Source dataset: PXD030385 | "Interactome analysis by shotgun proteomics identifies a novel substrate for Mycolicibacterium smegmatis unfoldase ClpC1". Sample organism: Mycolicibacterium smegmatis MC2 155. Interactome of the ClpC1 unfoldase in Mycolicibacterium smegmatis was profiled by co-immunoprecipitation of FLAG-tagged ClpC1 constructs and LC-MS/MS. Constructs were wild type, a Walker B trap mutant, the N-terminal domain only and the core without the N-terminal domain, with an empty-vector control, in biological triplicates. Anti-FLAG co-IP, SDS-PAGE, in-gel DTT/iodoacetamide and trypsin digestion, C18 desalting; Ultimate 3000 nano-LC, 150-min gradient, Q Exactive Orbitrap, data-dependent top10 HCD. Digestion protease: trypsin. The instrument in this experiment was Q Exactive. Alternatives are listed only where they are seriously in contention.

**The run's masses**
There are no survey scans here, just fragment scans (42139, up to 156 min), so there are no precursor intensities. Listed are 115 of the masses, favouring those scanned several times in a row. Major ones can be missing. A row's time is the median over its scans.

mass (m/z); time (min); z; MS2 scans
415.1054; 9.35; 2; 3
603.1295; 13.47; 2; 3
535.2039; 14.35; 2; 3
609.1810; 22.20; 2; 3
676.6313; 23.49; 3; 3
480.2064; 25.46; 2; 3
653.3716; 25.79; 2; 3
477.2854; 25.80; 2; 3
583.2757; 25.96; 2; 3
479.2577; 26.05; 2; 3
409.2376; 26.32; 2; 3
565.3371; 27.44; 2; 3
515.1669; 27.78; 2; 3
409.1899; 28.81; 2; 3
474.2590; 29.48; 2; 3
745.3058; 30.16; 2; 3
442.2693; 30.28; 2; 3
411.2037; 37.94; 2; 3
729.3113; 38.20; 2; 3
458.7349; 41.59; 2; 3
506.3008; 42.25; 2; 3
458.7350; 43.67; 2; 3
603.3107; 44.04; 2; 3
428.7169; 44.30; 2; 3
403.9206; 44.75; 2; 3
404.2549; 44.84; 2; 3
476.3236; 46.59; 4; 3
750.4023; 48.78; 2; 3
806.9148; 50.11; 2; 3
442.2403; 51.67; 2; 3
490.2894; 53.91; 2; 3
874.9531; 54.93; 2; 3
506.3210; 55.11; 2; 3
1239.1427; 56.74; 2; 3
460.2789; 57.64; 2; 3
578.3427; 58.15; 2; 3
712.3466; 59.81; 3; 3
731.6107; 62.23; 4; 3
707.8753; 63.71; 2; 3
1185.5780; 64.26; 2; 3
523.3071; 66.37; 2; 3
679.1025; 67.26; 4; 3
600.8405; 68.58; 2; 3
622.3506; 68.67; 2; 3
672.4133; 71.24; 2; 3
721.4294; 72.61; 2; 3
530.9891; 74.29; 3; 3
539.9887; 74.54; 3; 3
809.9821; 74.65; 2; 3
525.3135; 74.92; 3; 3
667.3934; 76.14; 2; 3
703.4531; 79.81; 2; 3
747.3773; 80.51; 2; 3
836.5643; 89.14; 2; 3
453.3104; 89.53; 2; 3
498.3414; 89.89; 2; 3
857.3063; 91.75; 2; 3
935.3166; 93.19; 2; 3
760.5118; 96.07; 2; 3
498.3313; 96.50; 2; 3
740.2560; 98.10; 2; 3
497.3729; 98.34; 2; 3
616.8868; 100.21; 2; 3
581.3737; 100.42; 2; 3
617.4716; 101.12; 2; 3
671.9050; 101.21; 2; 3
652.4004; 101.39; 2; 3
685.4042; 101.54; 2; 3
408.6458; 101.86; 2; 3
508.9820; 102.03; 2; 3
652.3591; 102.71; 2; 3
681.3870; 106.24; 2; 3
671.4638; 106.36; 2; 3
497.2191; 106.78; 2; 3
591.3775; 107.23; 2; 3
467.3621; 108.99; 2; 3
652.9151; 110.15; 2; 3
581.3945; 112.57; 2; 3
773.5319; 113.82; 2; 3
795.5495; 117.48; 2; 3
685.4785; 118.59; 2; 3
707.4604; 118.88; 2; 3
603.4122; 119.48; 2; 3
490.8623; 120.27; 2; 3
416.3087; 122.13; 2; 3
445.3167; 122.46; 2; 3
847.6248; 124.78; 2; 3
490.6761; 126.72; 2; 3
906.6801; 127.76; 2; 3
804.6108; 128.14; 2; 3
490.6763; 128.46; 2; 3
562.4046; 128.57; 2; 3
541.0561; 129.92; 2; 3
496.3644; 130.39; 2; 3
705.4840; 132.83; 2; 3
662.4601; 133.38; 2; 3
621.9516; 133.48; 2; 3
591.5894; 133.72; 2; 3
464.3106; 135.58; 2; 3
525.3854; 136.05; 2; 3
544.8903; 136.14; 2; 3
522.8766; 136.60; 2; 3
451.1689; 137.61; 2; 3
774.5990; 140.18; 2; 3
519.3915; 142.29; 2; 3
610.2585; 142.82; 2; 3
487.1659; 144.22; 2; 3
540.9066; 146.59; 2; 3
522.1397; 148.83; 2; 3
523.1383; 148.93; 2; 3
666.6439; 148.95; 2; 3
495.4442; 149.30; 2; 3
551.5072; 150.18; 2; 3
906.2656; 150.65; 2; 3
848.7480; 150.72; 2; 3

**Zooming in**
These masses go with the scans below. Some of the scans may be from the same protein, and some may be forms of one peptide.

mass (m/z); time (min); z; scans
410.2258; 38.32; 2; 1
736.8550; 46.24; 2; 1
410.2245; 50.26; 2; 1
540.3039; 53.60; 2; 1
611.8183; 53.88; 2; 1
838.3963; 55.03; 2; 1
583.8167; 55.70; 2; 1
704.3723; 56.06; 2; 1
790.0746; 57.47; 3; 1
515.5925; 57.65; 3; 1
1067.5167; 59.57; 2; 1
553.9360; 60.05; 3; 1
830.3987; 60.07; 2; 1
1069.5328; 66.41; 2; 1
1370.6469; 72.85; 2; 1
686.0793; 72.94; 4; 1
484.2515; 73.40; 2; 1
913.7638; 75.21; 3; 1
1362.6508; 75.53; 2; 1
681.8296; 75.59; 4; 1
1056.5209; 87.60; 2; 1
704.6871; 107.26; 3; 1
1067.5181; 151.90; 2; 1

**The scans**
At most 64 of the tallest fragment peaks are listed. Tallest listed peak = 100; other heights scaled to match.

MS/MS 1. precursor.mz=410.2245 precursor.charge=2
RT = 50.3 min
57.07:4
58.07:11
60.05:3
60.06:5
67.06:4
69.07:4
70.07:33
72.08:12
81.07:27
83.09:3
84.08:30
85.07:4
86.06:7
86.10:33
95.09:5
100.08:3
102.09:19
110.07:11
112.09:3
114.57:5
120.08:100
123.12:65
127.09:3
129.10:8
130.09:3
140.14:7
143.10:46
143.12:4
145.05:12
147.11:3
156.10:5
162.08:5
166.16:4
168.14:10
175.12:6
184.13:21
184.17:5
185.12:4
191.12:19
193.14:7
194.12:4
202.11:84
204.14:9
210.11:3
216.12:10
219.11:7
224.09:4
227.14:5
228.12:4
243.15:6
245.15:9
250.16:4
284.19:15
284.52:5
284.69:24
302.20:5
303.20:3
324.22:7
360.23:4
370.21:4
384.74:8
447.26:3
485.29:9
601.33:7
Peak labels: 120.08 immonium F, 70.07 immonium P, 84.08 immonium K-NH3, 191.12 a2, 72.08 immonium V, 204.14 y2, 129.10 y1-H2O, 219.11 b2, 601.33 y7, 360.23 y4, 60.05 immonium S, 130.09 y1-NH3, 303.20 y3, 147.11 y1, 447.26 y5
Top hit: FAGPSGVGK - probable, 85%; alternatively another sequence or form - outside chance, 15%

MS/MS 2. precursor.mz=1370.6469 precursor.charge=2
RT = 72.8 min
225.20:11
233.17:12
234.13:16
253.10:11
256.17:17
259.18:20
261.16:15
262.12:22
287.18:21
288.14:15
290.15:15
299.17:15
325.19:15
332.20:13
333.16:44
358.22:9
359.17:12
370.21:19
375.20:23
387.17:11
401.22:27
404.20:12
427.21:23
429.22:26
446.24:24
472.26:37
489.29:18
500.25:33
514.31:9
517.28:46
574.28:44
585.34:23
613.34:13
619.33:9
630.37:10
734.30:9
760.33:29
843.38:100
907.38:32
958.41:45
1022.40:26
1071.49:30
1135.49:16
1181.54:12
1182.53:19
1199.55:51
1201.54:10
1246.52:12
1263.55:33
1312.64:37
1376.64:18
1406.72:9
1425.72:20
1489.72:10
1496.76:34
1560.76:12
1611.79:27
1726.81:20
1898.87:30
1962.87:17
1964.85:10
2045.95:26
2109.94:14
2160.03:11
Peak labels: 843.38 y7-CH4SO, 1199.55 y10-CH4SO, 517.28 b5, 958.41 y8-CH4SO, 333.16 ANF internal, 574.28 y4, 1312.64 y11-CH4SO, 1496.76 y13-CH4SO, 500.25 b5-NH3, 1263.55 y10, 907.38 y7, 1898.87 y17-CH4SO, 1071.49 y9-CH4SO, 760.33 y6, 1611.79 y14-CH4SO, 2045.95 y18-CH4SO, 1022.40 y8, 446.24 LANF internal, 375.20 NFL internal, 427.21 y3, 1425.72 y12-CH4SO, 1726.81 y15-CH4SO, 370.21 b4, 489.29 a5, 1376.64 y11, 1962.87 y17, 256.17 b3, 1135.49 y9, 290.15 y2, 299.17 LAN internal, 2109.94 y18, 613.34 b6-NH3, 1560.76 y13, 1246.52 y10-NH3, 630.37 b6, 1489.72 y12
Top hit: ALANFLFGDDDALIQIDM[Oxidation]GEFHDR selected as M+1 - secure, 99%

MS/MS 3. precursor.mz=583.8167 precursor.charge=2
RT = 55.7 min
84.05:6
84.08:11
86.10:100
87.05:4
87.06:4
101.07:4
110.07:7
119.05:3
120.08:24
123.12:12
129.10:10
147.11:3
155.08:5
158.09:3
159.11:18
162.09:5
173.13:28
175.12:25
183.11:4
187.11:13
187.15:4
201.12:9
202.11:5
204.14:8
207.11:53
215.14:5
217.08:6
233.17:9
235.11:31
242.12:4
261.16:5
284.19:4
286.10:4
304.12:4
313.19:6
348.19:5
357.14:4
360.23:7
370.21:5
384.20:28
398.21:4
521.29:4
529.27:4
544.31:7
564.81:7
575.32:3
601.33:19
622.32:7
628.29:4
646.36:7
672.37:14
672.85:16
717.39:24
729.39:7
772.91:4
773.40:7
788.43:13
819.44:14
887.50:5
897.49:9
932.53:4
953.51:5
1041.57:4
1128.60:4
Compared with scan 1, this peptide measures about 347.18 Da heavier. Shared peaks include scan 1's y1, y2, y4 and y7.
Peak labels: 86.10 immonium L/I, 207.11 a2, 235.11 b2, 120.08 immonium F, 601.33 y7, 672.37 y8, 819.44 y9, 187.11 y2-NH3, 84.08 immonium K-NH3, 129.10 y1-H2O, 233.17 FI-CO internal, 204.14 y2, 544.31 y6, 360.23 y4, 348.19 b3, 261.16 FI internal, 155.08 GP internal, 932.53 y10, 242.12 GPS internal, 398.21 PSGVG internal, 147.11 y1
Top hit: SFIFAGPSGVGK - secure, 99%

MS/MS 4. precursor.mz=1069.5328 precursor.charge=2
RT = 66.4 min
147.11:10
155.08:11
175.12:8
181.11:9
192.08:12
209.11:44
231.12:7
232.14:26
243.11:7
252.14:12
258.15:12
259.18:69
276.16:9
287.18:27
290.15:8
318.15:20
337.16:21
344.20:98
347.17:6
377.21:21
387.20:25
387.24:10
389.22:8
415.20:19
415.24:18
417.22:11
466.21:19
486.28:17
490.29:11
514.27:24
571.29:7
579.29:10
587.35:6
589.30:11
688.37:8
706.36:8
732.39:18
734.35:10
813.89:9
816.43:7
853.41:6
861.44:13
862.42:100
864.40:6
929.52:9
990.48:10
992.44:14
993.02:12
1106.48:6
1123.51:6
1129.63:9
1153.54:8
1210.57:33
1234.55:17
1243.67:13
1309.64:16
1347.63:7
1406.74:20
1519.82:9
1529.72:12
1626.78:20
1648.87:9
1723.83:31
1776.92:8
Peak labels: 862.42 y16²⁺, 344.20 b3, 259.18 a2, 1210.57 y11, 1723.83 y16, 287.18 b2, 514.27 PPGYV internal, 377.21 y3, 318.15 PGY internal, 1626.78 y15, 415.20 PPGY internal, 415.24 b4, 732.39 y7, 1309.64 y12, 861.44 y8, 1529.72 y14, 252.14 PPG internal, 258.15 y2-H2O, 155.08 PG internal, 490.29 y4, 147.11 y1, 990.48 y9, 387.24 a4, 813.89 y15²⁺, 276.16 y2, 1153.54 y10, 571.29 PPGYVG internal, 243.11 GGQ internal, 853.41 y16-H2O²⁺
Top hit: [Delta:H(2)C(2)]-LFGAPPGYVGYEEGGQLTEK - probable, 85%; alternatively another sequence or form - outside chance, 15%

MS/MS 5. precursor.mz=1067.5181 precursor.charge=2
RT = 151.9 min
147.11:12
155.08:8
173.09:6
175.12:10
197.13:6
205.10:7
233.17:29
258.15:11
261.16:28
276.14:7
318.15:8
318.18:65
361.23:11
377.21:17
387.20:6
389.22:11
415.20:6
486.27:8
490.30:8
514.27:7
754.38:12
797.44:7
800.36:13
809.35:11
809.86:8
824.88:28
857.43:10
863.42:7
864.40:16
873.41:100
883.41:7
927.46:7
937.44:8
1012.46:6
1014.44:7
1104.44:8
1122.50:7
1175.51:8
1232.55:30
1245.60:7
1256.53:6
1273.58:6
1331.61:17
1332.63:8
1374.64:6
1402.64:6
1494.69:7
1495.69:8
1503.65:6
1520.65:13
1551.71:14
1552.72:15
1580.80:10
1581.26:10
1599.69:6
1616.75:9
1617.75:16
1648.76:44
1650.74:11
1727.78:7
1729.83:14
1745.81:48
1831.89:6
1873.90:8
Against scan 4, the neutral mass is about 4.03 Da lighter. Recurring here: that scan's y1, y3 and y4.
Peak labels: 873.41 y16²⁺, 318.18 b3, 1745.81 y16, 1648.76 y15, 1232.55 y11, 233.17 a2, 824.88 y15²⁺, 261.16 b2, 377.21 y3, 1331.61 y12, 864.40 y16-H2O²⁺, 1552.72 y14+i, 1551.71 y14, 147.11 y1, 258.15 y2-H2O, 389.22 b4, 361.23 a4, 486.27 b5, 318.15 PGY internal, 1495.69 y13+i, 937.44 y18²⁺, 155.08 PG internal, 1873.90 y18, 490.30 y4, 1175.51 y10, 1494.69 y13, 883.41 y8, 514.27 PPGYV internal, 205.10 FG internal, 276.14 FGA internal, 1727.78 y16-H2O, 1402.64 b13, 1012.46 y9, 1374.64 a13, 415.20 PPGY internal
Top hit: LFGAPPGYVGYEEGGQLTEK with a sodium ion in place of a proton (+21.982 Da) (unlocalised) - probable, 90%

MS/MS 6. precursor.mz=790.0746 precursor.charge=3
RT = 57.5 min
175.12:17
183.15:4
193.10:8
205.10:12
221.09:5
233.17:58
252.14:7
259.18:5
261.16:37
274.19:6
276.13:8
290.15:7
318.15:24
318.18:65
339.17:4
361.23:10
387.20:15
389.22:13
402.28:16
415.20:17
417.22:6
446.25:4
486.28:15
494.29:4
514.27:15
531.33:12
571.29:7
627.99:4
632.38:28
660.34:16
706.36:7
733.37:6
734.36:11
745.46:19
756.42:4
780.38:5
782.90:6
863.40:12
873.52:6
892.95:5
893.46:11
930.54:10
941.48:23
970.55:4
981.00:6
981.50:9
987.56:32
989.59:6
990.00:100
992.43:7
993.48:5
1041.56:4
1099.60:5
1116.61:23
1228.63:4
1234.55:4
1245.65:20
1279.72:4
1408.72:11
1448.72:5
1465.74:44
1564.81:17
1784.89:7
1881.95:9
Peak labels: 990.00 y18²⁺, 318.18 b3, 233.17 a2, 1465.74 y13, 261.16 b2, 987.56 y9, 632.38 y5, 318.15 PGY internal, 941.48 y17²⁺, 1116.61 y10, 1245.65 y11, 745.46 y6, 415.20 PPGY internal, 1564.81 y14, 175.12 y1, 402.28 y3, 486.28 b5, 514.27 PPGYV internal, 389.22 b4, 205.10 FG internal, 531.33 y4, 1408.72 y12, 361.23 a4, 930.54 y8, 981.50 y18-NH3²⁺, 1881.95 y17, 276.13 FGA internal, 193.10 GY-CO internal, 252.14 PPG internal, 571.29 PPGYVG internal, 1784.89 y16, 873.52 y7, 782.90 y14²⁺, 981.00 y18-H2O²⁺, 733.37 y13²⁺, 274.19 y2, 417.22 PGYV internal, 892.95 y16²⁺, 221.09 GY internal, 1448.72 y13-NH3, 494.29 y9²⁺, 1228.63 y11-NH3
Top hit: LFGAPPGYVGYEEGGQLTEKVR selected as M+1 - secure, 99%

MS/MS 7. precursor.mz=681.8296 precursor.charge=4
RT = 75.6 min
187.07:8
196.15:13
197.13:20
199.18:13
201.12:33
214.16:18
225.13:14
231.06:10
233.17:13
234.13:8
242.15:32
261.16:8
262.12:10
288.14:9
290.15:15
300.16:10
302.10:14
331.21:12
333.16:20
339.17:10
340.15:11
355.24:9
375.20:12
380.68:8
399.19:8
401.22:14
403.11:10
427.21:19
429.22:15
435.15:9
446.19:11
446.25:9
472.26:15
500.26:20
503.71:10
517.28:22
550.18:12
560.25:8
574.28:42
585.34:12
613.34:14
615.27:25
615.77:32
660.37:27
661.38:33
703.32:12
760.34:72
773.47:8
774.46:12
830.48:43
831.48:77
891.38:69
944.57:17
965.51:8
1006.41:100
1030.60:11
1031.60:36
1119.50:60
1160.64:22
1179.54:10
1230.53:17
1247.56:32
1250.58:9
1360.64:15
Peak labels: 1006.41 y8, 760.34 y6, 891.38 y7, 1119.50 y9, 574.28 y4, 615.77 y10-NH3²⁺, 242.15 IQ internal, 1247.56 y10, 615.27 y10-H2O²⁺, 517.28 b5, 500.26 b5-NH3, 333.16 ANF internal, 427.21 y3, 214.16 IQ-CO internal, 1230.53 y10-NH3, 290.15 y2, 1360.64 y11, 302.10 DDA internal, 613.34 b6-NH3, 233.17 FL-CO internal, 703.32 y5, 375.20 NFL internal, 446.19 y7²⁺, 231.06 DD internal, 503.71 y8²⁺, 300.16 DAL internal, 403.11 GDDD internal, 262.12 NF internal, 1179.54 b11, 1250.58 b12, 435.15 FGDD internal, 355.24 LIQ internal, 187.07 DA internal, 380.68 y6²⁺, 560.25 y9²⁺, 261.16 FL internal, 234.13 NF-CO internal
Top hit: ALANFLFGDDDALIQIDMGEFHDR selected as M+1 - secure, 99%

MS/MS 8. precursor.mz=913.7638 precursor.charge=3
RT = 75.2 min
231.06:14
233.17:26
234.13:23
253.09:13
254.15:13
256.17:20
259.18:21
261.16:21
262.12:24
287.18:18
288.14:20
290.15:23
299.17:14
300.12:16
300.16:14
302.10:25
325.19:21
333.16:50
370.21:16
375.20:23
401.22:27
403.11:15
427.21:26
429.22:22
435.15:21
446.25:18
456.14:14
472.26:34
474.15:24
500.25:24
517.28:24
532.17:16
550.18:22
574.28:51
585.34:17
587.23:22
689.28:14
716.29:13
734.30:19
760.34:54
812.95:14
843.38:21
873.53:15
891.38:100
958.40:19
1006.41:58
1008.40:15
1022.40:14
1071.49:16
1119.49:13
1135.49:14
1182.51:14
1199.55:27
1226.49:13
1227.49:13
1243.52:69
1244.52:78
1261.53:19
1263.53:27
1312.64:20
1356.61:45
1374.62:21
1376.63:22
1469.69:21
Peak labels: 760.34 y6, 574.28 y4, 1199.55 y10-CH4SO, 427.21 y3, 517.28 b5, 500.25 b5-NH3, 290.15 y2, 1376.63 y11, 843.38 y7-CH4SO, 1312.64 y11-CH4SO, 256.17 b3, 958.40 y8-CH4SO, 1071.49 y9-CH4SO, 370.21 b4, 1135.49 y9, 1022.40 y8
Top hit: ALANFLFGDDDALIQIDM[Oxidation]GEFHDR - probable, 90%

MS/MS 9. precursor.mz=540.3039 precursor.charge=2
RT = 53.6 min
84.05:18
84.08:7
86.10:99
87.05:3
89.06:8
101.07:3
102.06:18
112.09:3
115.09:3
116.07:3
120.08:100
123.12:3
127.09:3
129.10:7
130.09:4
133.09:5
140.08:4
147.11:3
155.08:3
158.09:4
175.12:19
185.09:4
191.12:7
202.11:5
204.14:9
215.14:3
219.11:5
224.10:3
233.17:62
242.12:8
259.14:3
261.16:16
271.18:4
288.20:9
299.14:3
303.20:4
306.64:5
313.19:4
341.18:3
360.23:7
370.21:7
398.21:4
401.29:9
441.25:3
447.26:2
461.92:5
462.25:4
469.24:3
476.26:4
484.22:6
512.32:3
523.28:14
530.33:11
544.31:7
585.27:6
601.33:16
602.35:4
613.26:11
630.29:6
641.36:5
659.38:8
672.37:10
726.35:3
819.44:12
Compared with scan 3, this peptide measures about 87.03 Da lighter. Recurring here: scan 3's y1, y2, y4, y6, y7, y8 and y9. Shifted by that mass: scan 3's b3 to 261.16 (b2 here).
Peak labels: 120.08 immonium F, 86.10 immonium L/I, 233.17 a2, 601.33 y7, 261.16 b2, 819.44 y9, 672.37 y8, 204.14 y2, 544.31 y6, 129.10 y1-H2O, 84.08 immonium K-NH3, 191.12 FA-CO internal, 360.23 y4, 219.11 FA internal, 185.09 PS internal, 130.09 y1-NH3, 398.21 PSGVG internal, 303.20 y3, 147.11 y1, 299.14 GPSG internal, 341.18 PSGV internal, 155.08 GP internal, 127.09 GP-CO internal, 447.26 y5
Top hit: FIFAGPSGVGK - secure, 99%

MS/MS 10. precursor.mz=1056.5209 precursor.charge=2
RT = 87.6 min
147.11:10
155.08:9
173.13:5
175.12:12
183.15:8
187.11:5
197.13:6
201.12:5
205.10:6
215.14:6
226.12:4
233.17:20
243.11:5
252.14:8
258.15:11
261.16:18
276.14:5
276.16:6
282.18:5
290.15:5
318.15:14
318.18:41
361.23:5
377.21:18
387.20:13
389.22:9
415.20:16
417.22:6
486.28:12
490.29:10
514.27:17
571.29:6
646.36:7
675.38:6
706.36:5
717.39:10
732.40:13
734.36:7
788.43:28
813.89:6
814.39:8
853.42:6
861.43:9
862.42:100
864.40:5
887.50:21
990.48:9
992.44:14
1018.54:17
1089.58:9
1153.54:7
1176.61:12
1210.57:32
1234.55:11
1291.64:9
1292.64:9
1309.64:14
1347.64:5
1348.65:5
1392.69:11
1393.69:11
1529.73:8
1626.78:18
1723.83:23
Compared with scan 5, the neutral mass is about 21.99 Da lighter. Recurring here: that scan's b2, b3, b4, b5, y1, y3 and y4. Moved by the same mass: that scan's y8 to 861.43, y9 to 990.48, y10 to 1153.54, y11 to 1210.57, y12 to 1309.64.
Peak labels: 862.42 y16²⁺, 318.18 b3, 1210.57 y11, 1723.83 y16, 233.17 a2, 261.16 b2, 1626.78 y15, 377.21 y3, 514.27 PPGYV internal, 415.20 PPGY internal, 318.15 PGY internal, 1309.64 y12, 732.40 y7, 486.28 b5, 258.15 y2-H2O, 147.11 y1, 490.29 y4, 990.48 y9, 861.43 y8, 389.22 b4, 155.08 PG internal, 1292.64 y12-H2O+i, 1291.64 y12-H2O, 814.39 y15²⁺+i, 1529.73 y14, 252.14 PPG internal, 1153.54 y10, 417.22 PGYV internal, 205.10 FG internal, 853.42 y16-H2O²⁺, 813.89 y15²⁺, 197.13 LT-H2O internal, 675.38 y6, 215.14 LT internal, 571.29 PPGYVG internal, 276.16 y2, 243.11 GGQ internal, 276.14 FGA internal, 361.23 a4, 226.12 GAP internal
Top hit: LFGAPPGYVGYEEGGQLTEK - secure, 99%

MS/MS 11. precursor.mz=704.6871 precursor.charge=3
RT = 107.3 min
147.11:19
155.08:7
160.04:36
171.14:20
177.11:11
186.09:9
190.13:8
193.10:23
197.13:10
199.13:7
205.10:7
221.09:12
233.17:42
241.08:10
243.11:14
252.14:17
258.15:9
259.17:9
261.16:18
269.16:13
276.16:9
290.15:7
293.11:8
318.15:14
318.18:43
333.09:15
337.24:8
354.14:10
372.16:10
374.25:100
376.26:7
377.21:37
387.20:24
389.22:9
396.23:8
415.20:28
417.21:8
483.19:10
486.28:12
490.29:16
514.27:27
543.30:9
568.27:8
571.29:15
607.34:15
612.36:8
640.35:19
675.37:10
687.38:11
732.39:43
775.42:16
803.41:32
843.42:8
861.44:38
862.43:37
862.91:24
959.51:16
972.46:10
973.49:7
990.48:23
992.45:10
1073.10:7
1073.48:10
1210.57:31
Same neutral mass as scan 10, at another charge, but 20 min later. Shared peaks include that scan's y3, y4, y6, y7, y8, y9, y11 and y16²⁺.
Peak labels: 732.39 y7, 318.18 b3, 233.17 a2, 861.44 y8, 377.21 y3, 862.43 y16²⁺, 803.41 b8, 1210.57 y11, 415.20 PPGY internal, 514.27 PPGYV internal, 193.10 GY-CO internal, 990.48 y9, 640.35 b7, 147.11 y1, 261.16 b2, 252.14 PPG internal, 775.42 a8, 959.51 b10, 490.29 y4, 571.29 PPGYVG internal, 243.11 GGQ internal, 318.15 PGY internal, 486.28 b5, 221.09 GY internal, 675.37 y6, 372.16 EGGQ internal, 972.46 y9-H2O, 258.15 y2-H2O, 276.16 y2, 389.22 b4, 186.09 GQ internal, 293.11 YE internal, 568.27 y10-H2O²⁺, 843.42 y8-H2O, 612.36 a7, 205.10 FG internal, 155.08 PG internal
Top hit: LFGAPPGYVGYEEGGQLTEK - secure, 99%

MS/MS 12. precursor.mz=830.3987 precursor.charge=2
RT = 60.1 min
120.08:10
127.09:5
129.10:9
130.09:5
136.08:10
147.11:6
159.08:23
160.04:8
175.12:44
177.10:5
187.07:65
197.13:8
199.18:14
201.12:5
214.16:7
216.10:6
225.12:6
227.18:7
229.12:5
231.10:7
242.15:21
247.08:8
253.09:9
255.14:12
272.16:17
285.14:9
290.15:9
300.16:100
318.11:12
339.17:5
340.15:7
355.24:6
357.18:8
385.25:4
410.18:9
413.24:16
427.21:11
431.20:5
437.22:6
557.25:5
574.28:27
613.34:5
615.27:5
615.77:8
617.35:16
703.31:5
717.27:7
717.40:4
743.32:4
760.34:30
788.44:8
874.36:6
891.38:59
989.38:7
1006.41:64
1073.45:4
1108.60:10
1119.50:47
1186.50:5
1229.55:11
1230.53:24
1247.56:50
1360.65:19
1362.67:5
Against scan 8, this peptide measures about 1079.49 Da lighter. The peaks in common include scan 8's y2, y3, y4 and y6.
Peak labels: 300.16 b3, 187.07 b2, 1006.41 y8, 891.38 y7, 1247.56 y10, 1119.50 y9, 175.12 y1, 760.34 y6, 574.28 y4, 1230.53 y10-NH3, 159.08 a2, 242.15 IQ internal, 1360.65 y11, 272.16 a3, 413.24 b4, 199.18 LI-CO internal, 318.11 MGE internal, 1229.55 y10-H2O, 427.21 y3, 120.08 immonium F, 410.18 y3-NH3, 290.15 y2, 253.09 HD internal, 285.14 FH internal, 247.08 DM internal, 615.77 y10-NH3²⁺, 357.18 QID internal, 214.16 IQ-CO internal, 227.18 LI internal, 989.38 y8-NH3, 874.36 y7-NH3, 355.24 LIQ internal, 615.27 y10-H2O²⁺, 557.25 y4-NH3, 201.12 ID-CO internal, 229.12 ID internal, 703.31 y5, 385.25 a4, 743.32 y6-NH3
Top hit: DALIQIDMGEFHDR - secure, 99%

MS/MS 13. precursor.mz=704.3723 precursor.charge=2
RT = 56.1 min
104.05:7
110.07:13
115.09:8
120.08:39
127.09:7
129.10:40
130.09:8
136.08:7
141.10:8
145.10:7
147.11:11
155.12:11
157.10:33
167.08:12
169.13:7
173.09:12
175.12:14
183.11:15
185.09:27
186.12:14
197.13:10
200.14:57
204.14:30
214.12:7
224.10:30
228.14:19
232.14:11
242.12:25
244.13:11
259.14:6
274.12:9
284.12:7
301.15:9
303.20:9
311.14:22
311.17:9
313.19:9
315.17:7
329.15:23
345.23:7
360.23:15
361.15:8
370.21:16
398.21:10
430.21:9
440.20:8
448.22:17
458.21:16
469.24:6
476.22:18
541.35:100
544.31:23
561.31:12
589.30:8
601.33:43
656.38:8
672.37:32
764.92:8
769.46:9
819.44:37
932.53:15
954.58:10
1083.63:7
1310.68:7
Compared with scan 3, the neutral mass is about 241.11 Da heavier. The peaks in common include that scan's y1, y2, y4, y6, y7, y8, y9 and y10. Shifted by that mass: scan 3's b2 to 476.22 (b5 here), b3 to 589.30 (b6 here).
Peak labels: 601.33 y7, 129.10 y1-H2O, 120.08 immonium F, 819.44 y9, 157.10 a2, 672.37 y8, 224.10 b3-H2O, 204.14 y2, 185.09 b2, 242.12 b3, 544.31 y6, 329.15 b4, 311.14 b4-H2O, 476.22 b5, 448.22 a5, 458.21 b5-H2O, 360.23 y4, 932.53 y10, 186.12 y2-H2O, 561.31 a6, 167.08 b2-H2O, 147.11 y1, 244.13 SGV internal, 398.21 PSGVG internal, 303.20 y3, 301.15 a4, 589.30 b6, 130.09 y1-NH3, 214.12 a3, 1310.68 y14
Top hit: PSGSFIFAGPSGVGK - secure, 99%

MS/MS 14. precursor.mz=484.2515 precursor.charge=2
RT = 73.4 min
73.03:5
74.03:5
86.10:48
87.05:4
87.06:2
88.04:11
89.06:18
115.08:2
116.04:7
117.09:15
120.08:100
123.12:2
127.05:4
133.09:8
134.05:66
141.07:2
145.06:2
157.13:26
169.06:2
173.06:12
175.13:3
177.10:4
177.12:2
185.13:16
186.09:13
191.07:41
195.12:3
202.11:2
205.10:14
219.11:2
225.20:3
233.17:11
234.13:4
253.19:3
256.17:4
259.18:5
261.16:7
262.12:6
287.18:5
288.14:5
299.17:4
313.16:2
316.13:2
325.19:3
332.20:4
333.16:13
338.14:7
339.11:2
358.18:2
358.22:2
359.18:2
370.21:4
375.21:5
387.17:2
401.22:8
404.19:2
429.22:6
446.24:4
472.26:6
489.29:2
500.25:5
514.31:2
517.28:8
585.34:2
Relative to scan 8, the neutral mass is about 1771.78 Da lighter. Shared peaks include scan 8's b3, b4 and b5.
Peak labels: 120.08 immonium F, 134.05 y1, 86.10 immonium L/I, 191.07 y2, 157.13 a2, 185.13 b2, 205.10 FG internal, 186.09 AN internal, 333.16 ANF internal, 173.06 y2-H2O, 88.04 immonium D, 233.17 FL-CO internal, 517.28 b5, 261.16 FL internal, 338.14 y3, 116.04 y1-H2O, 262.12 NF internal, 375.21 NFL internal, 500.25 b5-NH3, 234.13 NF-CO internal, 446.24 LANF internal, 299.17 LAN internal, 256.17 b3, 370.21 b4, 489.29 a5, 87.06 immonium N
Top hit: ALANFLFGD - secure, 99%

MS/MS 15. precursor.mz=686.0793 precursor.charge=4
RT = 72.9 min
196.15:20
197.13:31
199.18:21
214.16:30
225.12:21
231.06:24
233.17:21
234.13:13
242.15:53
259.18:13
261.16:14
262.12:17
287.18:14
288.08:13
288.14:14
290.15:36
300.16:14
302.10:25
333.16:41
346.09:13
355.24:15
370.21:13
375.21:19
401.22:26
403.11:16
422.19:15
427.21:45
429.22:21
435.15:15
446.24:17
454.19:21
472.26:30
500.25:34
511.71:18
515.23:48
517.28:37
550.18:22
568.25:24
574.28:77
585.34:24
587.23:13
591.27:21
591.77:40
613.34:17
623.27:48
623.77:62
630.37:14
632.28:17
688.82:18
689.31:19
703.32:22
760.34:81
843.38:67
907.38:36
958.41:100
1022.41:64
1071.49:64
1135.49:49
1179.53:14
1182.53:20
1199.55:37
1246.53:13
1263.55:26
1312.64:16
Peak labels: 958.41 y8-CH4SO, 760.34 y6, 574.28 y4, 843.38 y7-CH4SO, 1071.49 y9-CH4SO, 1022.41 y8, 623.77 y10-NH3²⁺, 242.15 IQ internal, 1135.49 y9, 623.27 y10-H2O²⁺, 427.21 y3, 333.16 ANF internal, 517.28 b5, 1199.55 y10-CH4SO, 907.38 y7, 290.15 y2, 500.25 b5-NH3, 214.16 IQ-CO internal, 1263.55 y10, 302.10 DDA internal, 231.06 DD internal, 568.25 y9²⁺, 703.32 y5, 233.17 FL-CO internal, 454.19 y7²⁺, 375.21 NFL internal, 511.71 y8²⁺, 688.82 y11²⁺, 262.12 NF internal, 632.28 y10²⁺, 446.24 LANF internal, 613.34 b6-NH3, 403.11 GDDD internal, 1312.64 y11-CH4SO, 422.19 y7-CH4SO²⁺, 435.15 FGDD internal, 355.24 LIQ internal, 261.16 FL internal, 630.37 b6, 300.16 DAL internal, 1179.53 b11, 370.21 b4, 346.09 DDD internal, 234.13 NF-CO internal, 288.08 GDD internal, 1246.53 y10-NH3
Top hit: ALANFLFGDDDALIQIDM[Oxidation]GEFHDR selected as M+2 - secure, 99%

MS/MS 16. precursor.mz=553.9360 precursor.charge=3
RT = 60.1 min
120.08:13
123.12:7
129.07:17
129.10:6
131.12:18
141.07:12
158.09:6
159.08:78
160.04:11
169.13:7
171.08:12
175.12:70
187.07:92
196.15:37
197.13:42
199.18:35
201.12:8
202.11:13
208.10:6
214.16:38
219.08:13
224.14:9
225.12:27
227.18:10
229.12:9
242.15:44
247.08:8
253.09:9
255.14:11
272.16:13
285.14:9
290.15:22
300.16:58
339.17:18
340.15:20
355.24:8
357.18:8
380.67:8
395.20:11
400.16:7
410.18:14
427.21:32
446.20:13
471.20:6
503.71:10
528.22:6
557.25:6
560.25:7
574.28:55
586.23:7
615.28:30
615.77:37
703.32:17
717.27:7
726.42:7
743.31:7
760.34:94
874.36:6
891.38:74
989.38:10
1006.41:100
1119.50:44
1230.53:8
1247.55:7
The same neutral mass as scan 12, in a different charge state and at about the same time. The peaks in common include that scan's y3, y4, y5, y6, y7, y8, y9 and y10.
Peak labels: 1006.41 y8, 760.34 y6, 187.07 b2, 159.08 a2, 891.38 y7, 175.12 y1, 300.16 b3, 574.28 y4, 242.15 IQ internal, 1119.50 y9, 214.16 IQ-CO internal, 615.77 y10-NH3²⁺, 199.18 LI-CO internal, 427.21 y3, 615.28 y10-H2O²⁺, 290.15 y2, 703.32 y5, 410.18 y3-NH3, 219.08 DM-CO internal, 446.20 y7²⁺, 272.16 a3, 120.08 immonium F, 503.71 y8²⁺, 227.18 LI internal, 989.38 y8-NH3, 229.12 ID internal, 253.09 HD internal, 285.14 FH internal, 201.12 ID-CO internal, 357.18 QID internal, 247.08 DM internal, 380.67 y6²⁺, 355.24 LIQ internal, 1230.53 y10-NH3, 560.25 y9²⁺, 743.31 y6-NH3, 400.16 FHD internal, 1247.55 y10, 874.36 y7-NH3, 557.25 y4-NH3, 471.20 GEFH internal, 158.09 y1-NH3
Top hit: DALIQIDMGEFHDR - secure, 99%

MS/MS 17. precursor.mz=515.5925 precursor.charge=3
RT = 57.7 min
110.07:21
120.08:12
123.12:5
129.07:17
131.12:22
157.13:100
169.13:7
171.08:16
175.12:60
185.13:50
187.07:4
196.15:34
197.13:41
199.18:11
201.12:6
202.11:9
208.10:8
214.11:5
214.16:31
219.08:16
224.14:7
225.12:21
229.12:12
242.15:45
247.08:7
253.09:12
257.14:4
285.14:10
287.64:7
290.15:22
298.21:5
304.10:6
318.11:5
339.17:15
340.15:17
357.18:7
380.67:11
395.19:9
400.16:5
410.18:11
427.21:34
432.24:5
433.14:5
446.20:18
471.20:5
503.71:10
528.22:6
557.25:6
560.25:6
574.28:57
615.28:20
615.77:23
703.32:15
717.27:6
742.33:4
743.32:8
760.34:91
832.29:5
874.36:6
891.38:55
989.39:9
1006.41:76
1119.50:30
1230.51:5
Against scan 12, this peptide measures about 115.03 Da lighter. Recurring here: that scan's y2, y3, y4, y5, y6, y7, y8 and y9. Shifted by that mass: that scan's b3 to 185.13 (b2 here), b4 to 298.21 (b3 here).
Peak labels: 157.13 a2, 760.34 y6, 1006.41 y8, 175.12 y1, 574.28 y4, 891.38 y7, 185.13 b2, 242.15 IQ internal, 427.21 y3, 214.16 IQ-CO internal, 1119.50 y9, 615.77 y10-NH3²⁺, 290.15 y2, 110.07 immonium H, 615.28 y10-H2O²⁺, 446.20 y7²⁺, 219.08 DM-CO internal, 703.32 y5, 120.08 immonium F, 229.12 ID internal, 253.09 HD internal, 380.67 y6²⁺, 410.18 y3-NH3, 503.71 y8²⁺, 285.14 FH internal, 989.39 y8-NH3, 743.32 y6-NH3, 287.64 y4²⁺, 247.08 DM internal, 357.18 QID internal, 304.10 DMG internal, 201.12 ID-CO internal, 874.36 y7-NH3, 560.25 y9²⁺, 557.25 y4-NH3, 471.20 GEFH internal, 298.21 b3, 400.16 FHD internal, 318.11 MGE internal, 214.11 y3²⁺, 433.14 DMGE internal, 742.33 y6-H2O, 187.07 GE internal, 257.14 FH-CO internal
Top hit: ALIQIDMGEFHDR - secure, 99%

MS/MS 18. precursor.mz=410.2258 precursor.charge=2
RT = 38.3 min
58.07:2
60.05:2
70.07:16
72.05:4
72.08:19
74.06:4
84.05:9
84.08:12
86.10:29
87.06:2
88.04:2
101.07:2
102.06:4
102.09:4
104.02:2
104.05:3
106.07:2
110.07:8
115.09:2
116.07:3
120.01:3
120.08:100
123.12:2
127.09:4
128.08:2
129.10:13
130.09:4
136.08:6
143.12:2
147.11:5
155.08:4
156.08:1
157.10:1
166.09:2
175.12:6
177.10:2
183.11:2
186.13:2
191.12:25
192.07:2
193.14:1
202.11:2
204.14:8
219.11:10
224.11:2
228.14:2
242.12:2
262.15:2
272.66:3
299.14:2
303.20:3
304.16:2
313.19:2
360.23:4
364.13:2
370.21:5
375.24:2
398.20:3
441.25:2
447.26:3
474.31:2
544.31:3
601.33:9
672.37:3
The same precursor as scan 1, but 12 min earlier. The peaks in common include scan 1's b2, y1, y2, y3, y4, y5 and y7.
Peak labels: 120.08 immonium F, 191.12 a2, 72.08 immonium V, 70.07 immonium P, 129.10 y1-H2O, 84.08 immonium K-NH3, 219.11 b2, 601.33 y7, 204.14 y2, 147.11 y1, 127.09 GP-CO internal, 155.08 GP internal, 130.09 y1-NH3, 360.23 y4, 447.26 y5, 672.37 y8, 544.31 y6, 303.20 y3, 272.66 y6²⁺, 398.20 PSGVG internal, 60.05 immonium S, 242.12 GPS internal, 186.13 y2-H2O, 299.14 GPSG internal, 224.11 GPS-H2O internal, 157.10 GV internal
Top hit: FAGPSGVGK - secure, 99%

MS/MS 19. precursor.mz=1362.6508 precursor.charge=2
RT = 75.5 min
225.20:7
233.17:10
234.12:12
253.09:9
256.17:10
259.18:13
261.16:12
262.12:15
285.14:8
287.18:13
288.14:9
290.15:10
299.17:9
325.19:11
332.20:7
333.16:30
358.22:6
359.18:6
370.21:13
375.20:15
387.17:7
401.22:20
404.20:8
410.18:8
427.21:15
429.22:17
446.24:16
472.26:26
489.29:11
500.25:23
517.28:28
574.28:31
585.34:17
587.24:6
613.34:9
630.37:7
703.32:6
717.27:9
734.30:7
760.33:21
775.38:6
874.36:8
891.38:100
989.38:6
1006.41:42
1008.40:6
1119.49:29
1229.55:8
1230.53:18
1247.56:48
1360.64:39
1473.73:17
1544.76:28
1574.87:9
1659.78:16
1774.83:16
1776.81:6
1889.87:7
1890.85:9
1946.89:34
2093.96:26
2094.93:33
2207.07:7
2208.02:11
Peak labels: 891.38 y7, 1247.56 y10, 1006.41 y8, 1360.64 y11, 1946.89 y17, 574.28 y4, 333.16 ANF internal, 1119.49 y9, 1544.76 y13, 517.28 b5, 2093.96 y18, 500.25 b5-NH3, 1230.53 y10-NH3, 1473.73 y12, 446.24 LANF internal, 1774.83 y15, 1659.78 y14, 375.20 NFL internal, 262.12 NF internal, 427.21 y3, 370.21 b4, 261.16 FL internal, 234.12 NF-CO internal, 489.29 a5, 256.17 b3, 290.15 y2, 233.17 FL-CO internal, 253.09 HD internal, 299.17 LAN internal, 613.34 b6-NH3, 410.18 y3-NH3, 1229.55 y10-H2O, 285.14 FH internal, 874.36 y7-NH3, 630.37 b6, 989.38 y8-NH3, 703.32 y5
Top hit: ALANFLFGDDDALIQIDMGEFHDR selected as M+1 - secure, 99%

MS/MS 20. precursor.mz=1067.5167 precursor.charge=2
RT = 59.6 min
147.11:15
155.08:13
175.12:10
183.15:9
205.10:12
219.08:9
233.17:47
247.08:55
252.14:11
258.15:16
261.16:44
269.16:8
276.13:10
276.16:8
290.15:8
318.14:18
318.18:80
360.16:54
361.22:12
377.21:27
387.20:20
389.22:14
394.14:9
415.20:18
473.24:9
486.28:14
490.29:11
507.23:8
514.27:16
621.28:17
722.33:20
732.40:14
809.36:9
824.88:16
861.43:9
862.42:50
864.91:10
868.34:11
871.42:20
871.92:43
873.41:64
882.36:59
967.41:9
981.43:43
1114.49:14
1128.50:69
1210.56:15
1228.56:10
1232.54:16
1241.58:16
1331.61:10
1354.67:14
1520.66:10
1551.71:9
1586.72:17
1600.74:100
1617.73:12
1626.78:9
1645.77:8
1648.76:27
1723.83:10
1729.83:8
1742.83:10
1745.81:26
Same precursor as scan 5, but 92 min earlier. A modification may sit on another residue here, which would move the fragments between the two sites. Recurring here: that scan's y4, y11, y12, y14, y15, y15²⁺, y16 and y16²⁺.
Peak labels: 318.18 b3, 873.41 y16²⁺, 233.17 a2, 261.16 b2, 1648.76 y15, 377.21 y3, 1745.81 y16, 318.14 PGY internal, 415.20 PPGY internal, 514.27 PPGYV internal, 1232.54 y11, 258.15 y2-H2O, 824.88 y15²⁺, 147.11 y1, 389.22 b4, 486.28 b5, 732.40 y7, 361.22 a4, 490.29 y4, 252.14 PPG internal, 864.91 y16-NH3²⁺, 1331.61 y12, 1551.71 y14, 861.43 y8, 276.16 y2
Top hit: LFGAPPGYVGYEEGGQLTEK + a sodium ion in place of a proton (+21.982 Da) (site open) - probable, 90%

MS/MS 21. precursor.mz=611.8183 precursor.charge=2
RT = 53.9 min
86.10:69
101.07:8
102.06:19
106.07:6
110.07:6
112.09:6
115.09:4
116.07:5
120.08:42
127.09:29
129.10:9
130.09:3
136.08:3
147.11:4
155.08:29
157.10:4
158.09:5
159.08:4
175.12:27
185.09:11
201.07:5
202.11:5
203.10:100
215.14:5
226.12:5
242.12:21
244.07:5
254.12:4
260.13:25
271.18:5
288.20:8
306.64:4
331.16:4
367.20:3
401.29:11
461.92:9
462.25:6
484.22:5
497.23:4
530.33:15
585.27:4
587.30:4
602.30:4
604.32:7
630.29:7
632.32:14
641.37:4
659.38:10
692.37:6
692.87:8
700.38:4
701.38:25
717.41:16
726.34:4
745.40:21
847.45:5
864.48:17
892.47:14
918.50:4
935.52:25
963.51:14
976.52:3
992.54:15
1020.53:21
Peak labels: 203.10 y2, 86.10 immonium L/I, 120.08 immonium F, 155.08 GP internal, 127.09 GP-CO internal, 935.52 a9, 260.13 y3, 745.40 b7, 242.12 y3-H2O, 1020.53 b10, 864.48 a8, 717.41 a7, 992.54 a10, 963.51 b9, 632.32 b6, 892.47 b8, 185.09 y2-H2O, 604.32 a6, 112.09 immonium R-NH3, 226.12 AGP internal, 331.16 y4
Top hit: RPSGSFIFAGPS - probable, 85%; alternatively another sequence or form - outside chance, 15%

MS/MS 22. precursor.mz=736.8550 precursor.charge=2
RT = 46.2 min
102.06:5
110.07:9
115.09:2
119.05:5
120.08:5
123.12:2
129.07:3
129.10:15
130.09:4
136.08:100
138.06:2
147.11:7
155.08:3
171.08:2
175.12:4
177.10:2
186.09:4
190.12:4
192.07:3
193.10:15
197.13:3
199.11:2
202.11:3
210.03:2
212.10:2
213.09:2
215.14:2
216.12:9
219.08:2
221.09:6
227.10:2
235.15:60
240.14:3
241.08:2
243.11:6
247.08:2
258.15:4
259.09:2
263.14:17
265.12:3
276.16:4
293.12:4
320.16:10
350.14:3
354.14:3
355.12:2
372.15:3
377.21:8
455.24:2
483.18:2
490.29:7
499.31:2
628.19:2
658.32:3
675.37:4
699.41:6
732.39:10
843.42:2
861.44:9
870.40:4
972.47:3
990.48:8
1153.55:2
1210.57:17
Compared with scan 10, the neutral mass is about 639.33 Da lighter. Recurring here: that scan's y3, y4, y6, y7, y8, y9, y10 and y11.
Peak labels: 136.08 immonium Y, 235.15 a2, 1210.57 y11, 263.14 b2, 193.10 GY-CO internal, 129.10 y1-H2O, 320.16 b3, 732.39 y7, 861.44 y8, 990.48 y9, 377.21 y3, 147.11 y1, 490.29 y4, 221.09 GY internal, 243.11 GGQ internal, 102.06 immonium E, 258.15 y2-H2O, 276.16 y2, 130.09 y1-NH3, 675.37 y6, 186.09 GQ internal, 293.12 YE internal, 972.47 y9-H2O, 372.15 EGGQ internal, 265.12 YE-CO internal, 197.13 LT-H2O internal, 350.14 GYE internal, 843.42 y8-H2O, 1153.55 y10, 259.09 EE internal, 241.08 EE-H2O internal, 215.14 LT internal
Top hit: YVGYEEGGQLTEK - secure, 99%

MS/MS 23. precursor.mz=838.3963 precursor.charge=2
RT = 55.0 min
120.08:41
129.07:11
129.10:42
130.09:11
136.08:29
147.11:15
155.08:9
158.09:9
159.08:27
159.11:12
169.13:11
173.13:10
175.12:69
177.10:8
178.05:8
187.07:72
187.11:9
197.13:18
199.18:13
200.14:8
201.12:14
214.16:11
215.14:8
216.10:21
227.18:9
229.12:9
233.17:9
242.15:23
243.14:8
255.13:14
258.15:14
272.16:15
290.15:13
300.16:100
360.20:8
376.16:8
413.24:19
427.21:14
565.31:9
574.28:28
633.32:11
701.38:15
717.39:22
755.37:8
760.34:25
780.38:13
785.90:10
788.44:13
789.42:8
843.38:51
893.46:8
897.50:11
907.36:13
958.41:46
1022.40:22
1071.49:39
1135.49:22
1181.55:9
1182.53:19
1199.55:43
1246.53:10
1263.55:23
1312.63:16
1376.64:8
Relative to scan 16, the neutral mass is about 15.99 Da heavier. Recurring here: that scan's b2, b3, y1, y2, y3, y4 and y6. Moved by the same mass: scan 16's y8 to 1022.40, y9 to 1135.49, y10 to 1263.55.
Peak labels: 300.16 b3, 187.07 b2, 175.12 y1, 843.38 y7-CH4SO, 958.41 y8-CH4SO, 1199.55 y10-CH4SO, 120.08 immonium F, 1071.49 y9-CH4SO, 574.28 y4, 159.08 a2, 760.34 y6, 1263.55 y10, 242.15 IQ internal, 1135.49 y9, 1022.40 y8, 413.24 b4, 1312.63 y11-CH4SO, 272.16 a3, 427.21 y3, 201.12 ID-CO internal, 290.15 y2, 199.18 LI-CO internal, 214.16 IQ-CO internal, 1246.53 y10-NH3, 227.18 LI internal, 229.12 ID internal, 158.09 y1-NH3, 1376.64 y11, 376.16 IDM[Oxidation] internal
Top hit: DALIQIDM[Oxidation]GEFHDR - secure, 99%

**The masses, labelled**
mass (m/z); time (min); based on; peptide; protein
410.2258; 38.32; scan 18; FAGPSGVGK; clpC1
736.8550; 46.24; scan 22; YVGYEEGGQLTEK; clpC1
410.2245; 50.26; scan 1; FAGPSGVGK; clpC1
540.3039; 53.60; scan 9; FIFAGPSGVGK; clpC1
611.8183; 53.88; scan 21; RPSGSFIFAGPS; clpC1
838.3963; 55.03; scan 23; DALIQIDM[Oxidation]GEFHDR; clpC1
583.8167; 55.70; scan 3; SFIFAGPSGVGK; clpC1
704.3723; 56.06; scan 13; PSGSFIFAGPSGVGK; clpC1
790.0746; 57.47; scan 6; LFGAPPGYVGYEEGGQLTEKVR selected as M+1; clpC1
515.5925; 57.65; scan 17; ALIQIDMGEFHDR; clpC1
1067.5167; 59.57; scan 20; LFGAPPGYVGYEEGGQLTEK with a sodium ion in place of a proton (+21.982 Da) (unlocalised); clpC1
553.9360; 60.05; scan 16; DALIQIDMGEFHDR; clpC1
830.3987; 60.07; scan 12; DALIQIDMGEFHDR; clpC1
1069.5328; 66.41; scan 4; [Delta:H(2)C(2)]-LFGAPPGYVGYEEGGQLTEK; clpC1
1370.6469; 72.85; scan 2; ALANFLFGDDDALIQIDM[Oxidation]GEFHDR selected as M+1; clpC1
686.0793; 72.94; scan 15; ALANFLFGDDDALIQIDM[Oxidation]GEFHDR selected as M+2; clpC1
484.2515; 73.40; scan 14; ALANFLFGD; clpC1
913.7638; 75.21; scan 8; ALANFLFGDDDALIQIDM[Oxidation]GEFHDR; clpC1
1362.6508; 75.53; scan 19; ALANFLFGDDDALIQIDMGEFHDR selected as M+1; clpC1
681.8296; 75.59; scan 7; ALANFLFGDDDALIQIDMGEFHDR selected as M+1; clpC1
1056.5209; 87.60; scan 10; LFGAPPGYVGYEEGGQLTEK; clpC1
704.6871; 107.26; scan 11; LFGAPPGYVGYEEGGQLTEK; clpC1
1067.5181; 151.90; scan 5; LFGAPPGYVGYEEGGQLTEK with a sodium ion in place of a proton (+21.982 Da); the site is not settled; clpC1

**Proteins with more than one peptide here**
- Scans 1, 2, 3, 4, 5, 6, 7, 8, 9, 10, 11, 12, 13, 14, 15, 16, 17, 18, 19, 20, 21, 22 and 23: 12 peptides of ATP-dependent Clp protease ATP-binding subunit ClpC1 (clpC1, A0R574). These scans cover residues 544-559, 565-588 and 594-615 of its 848 residues.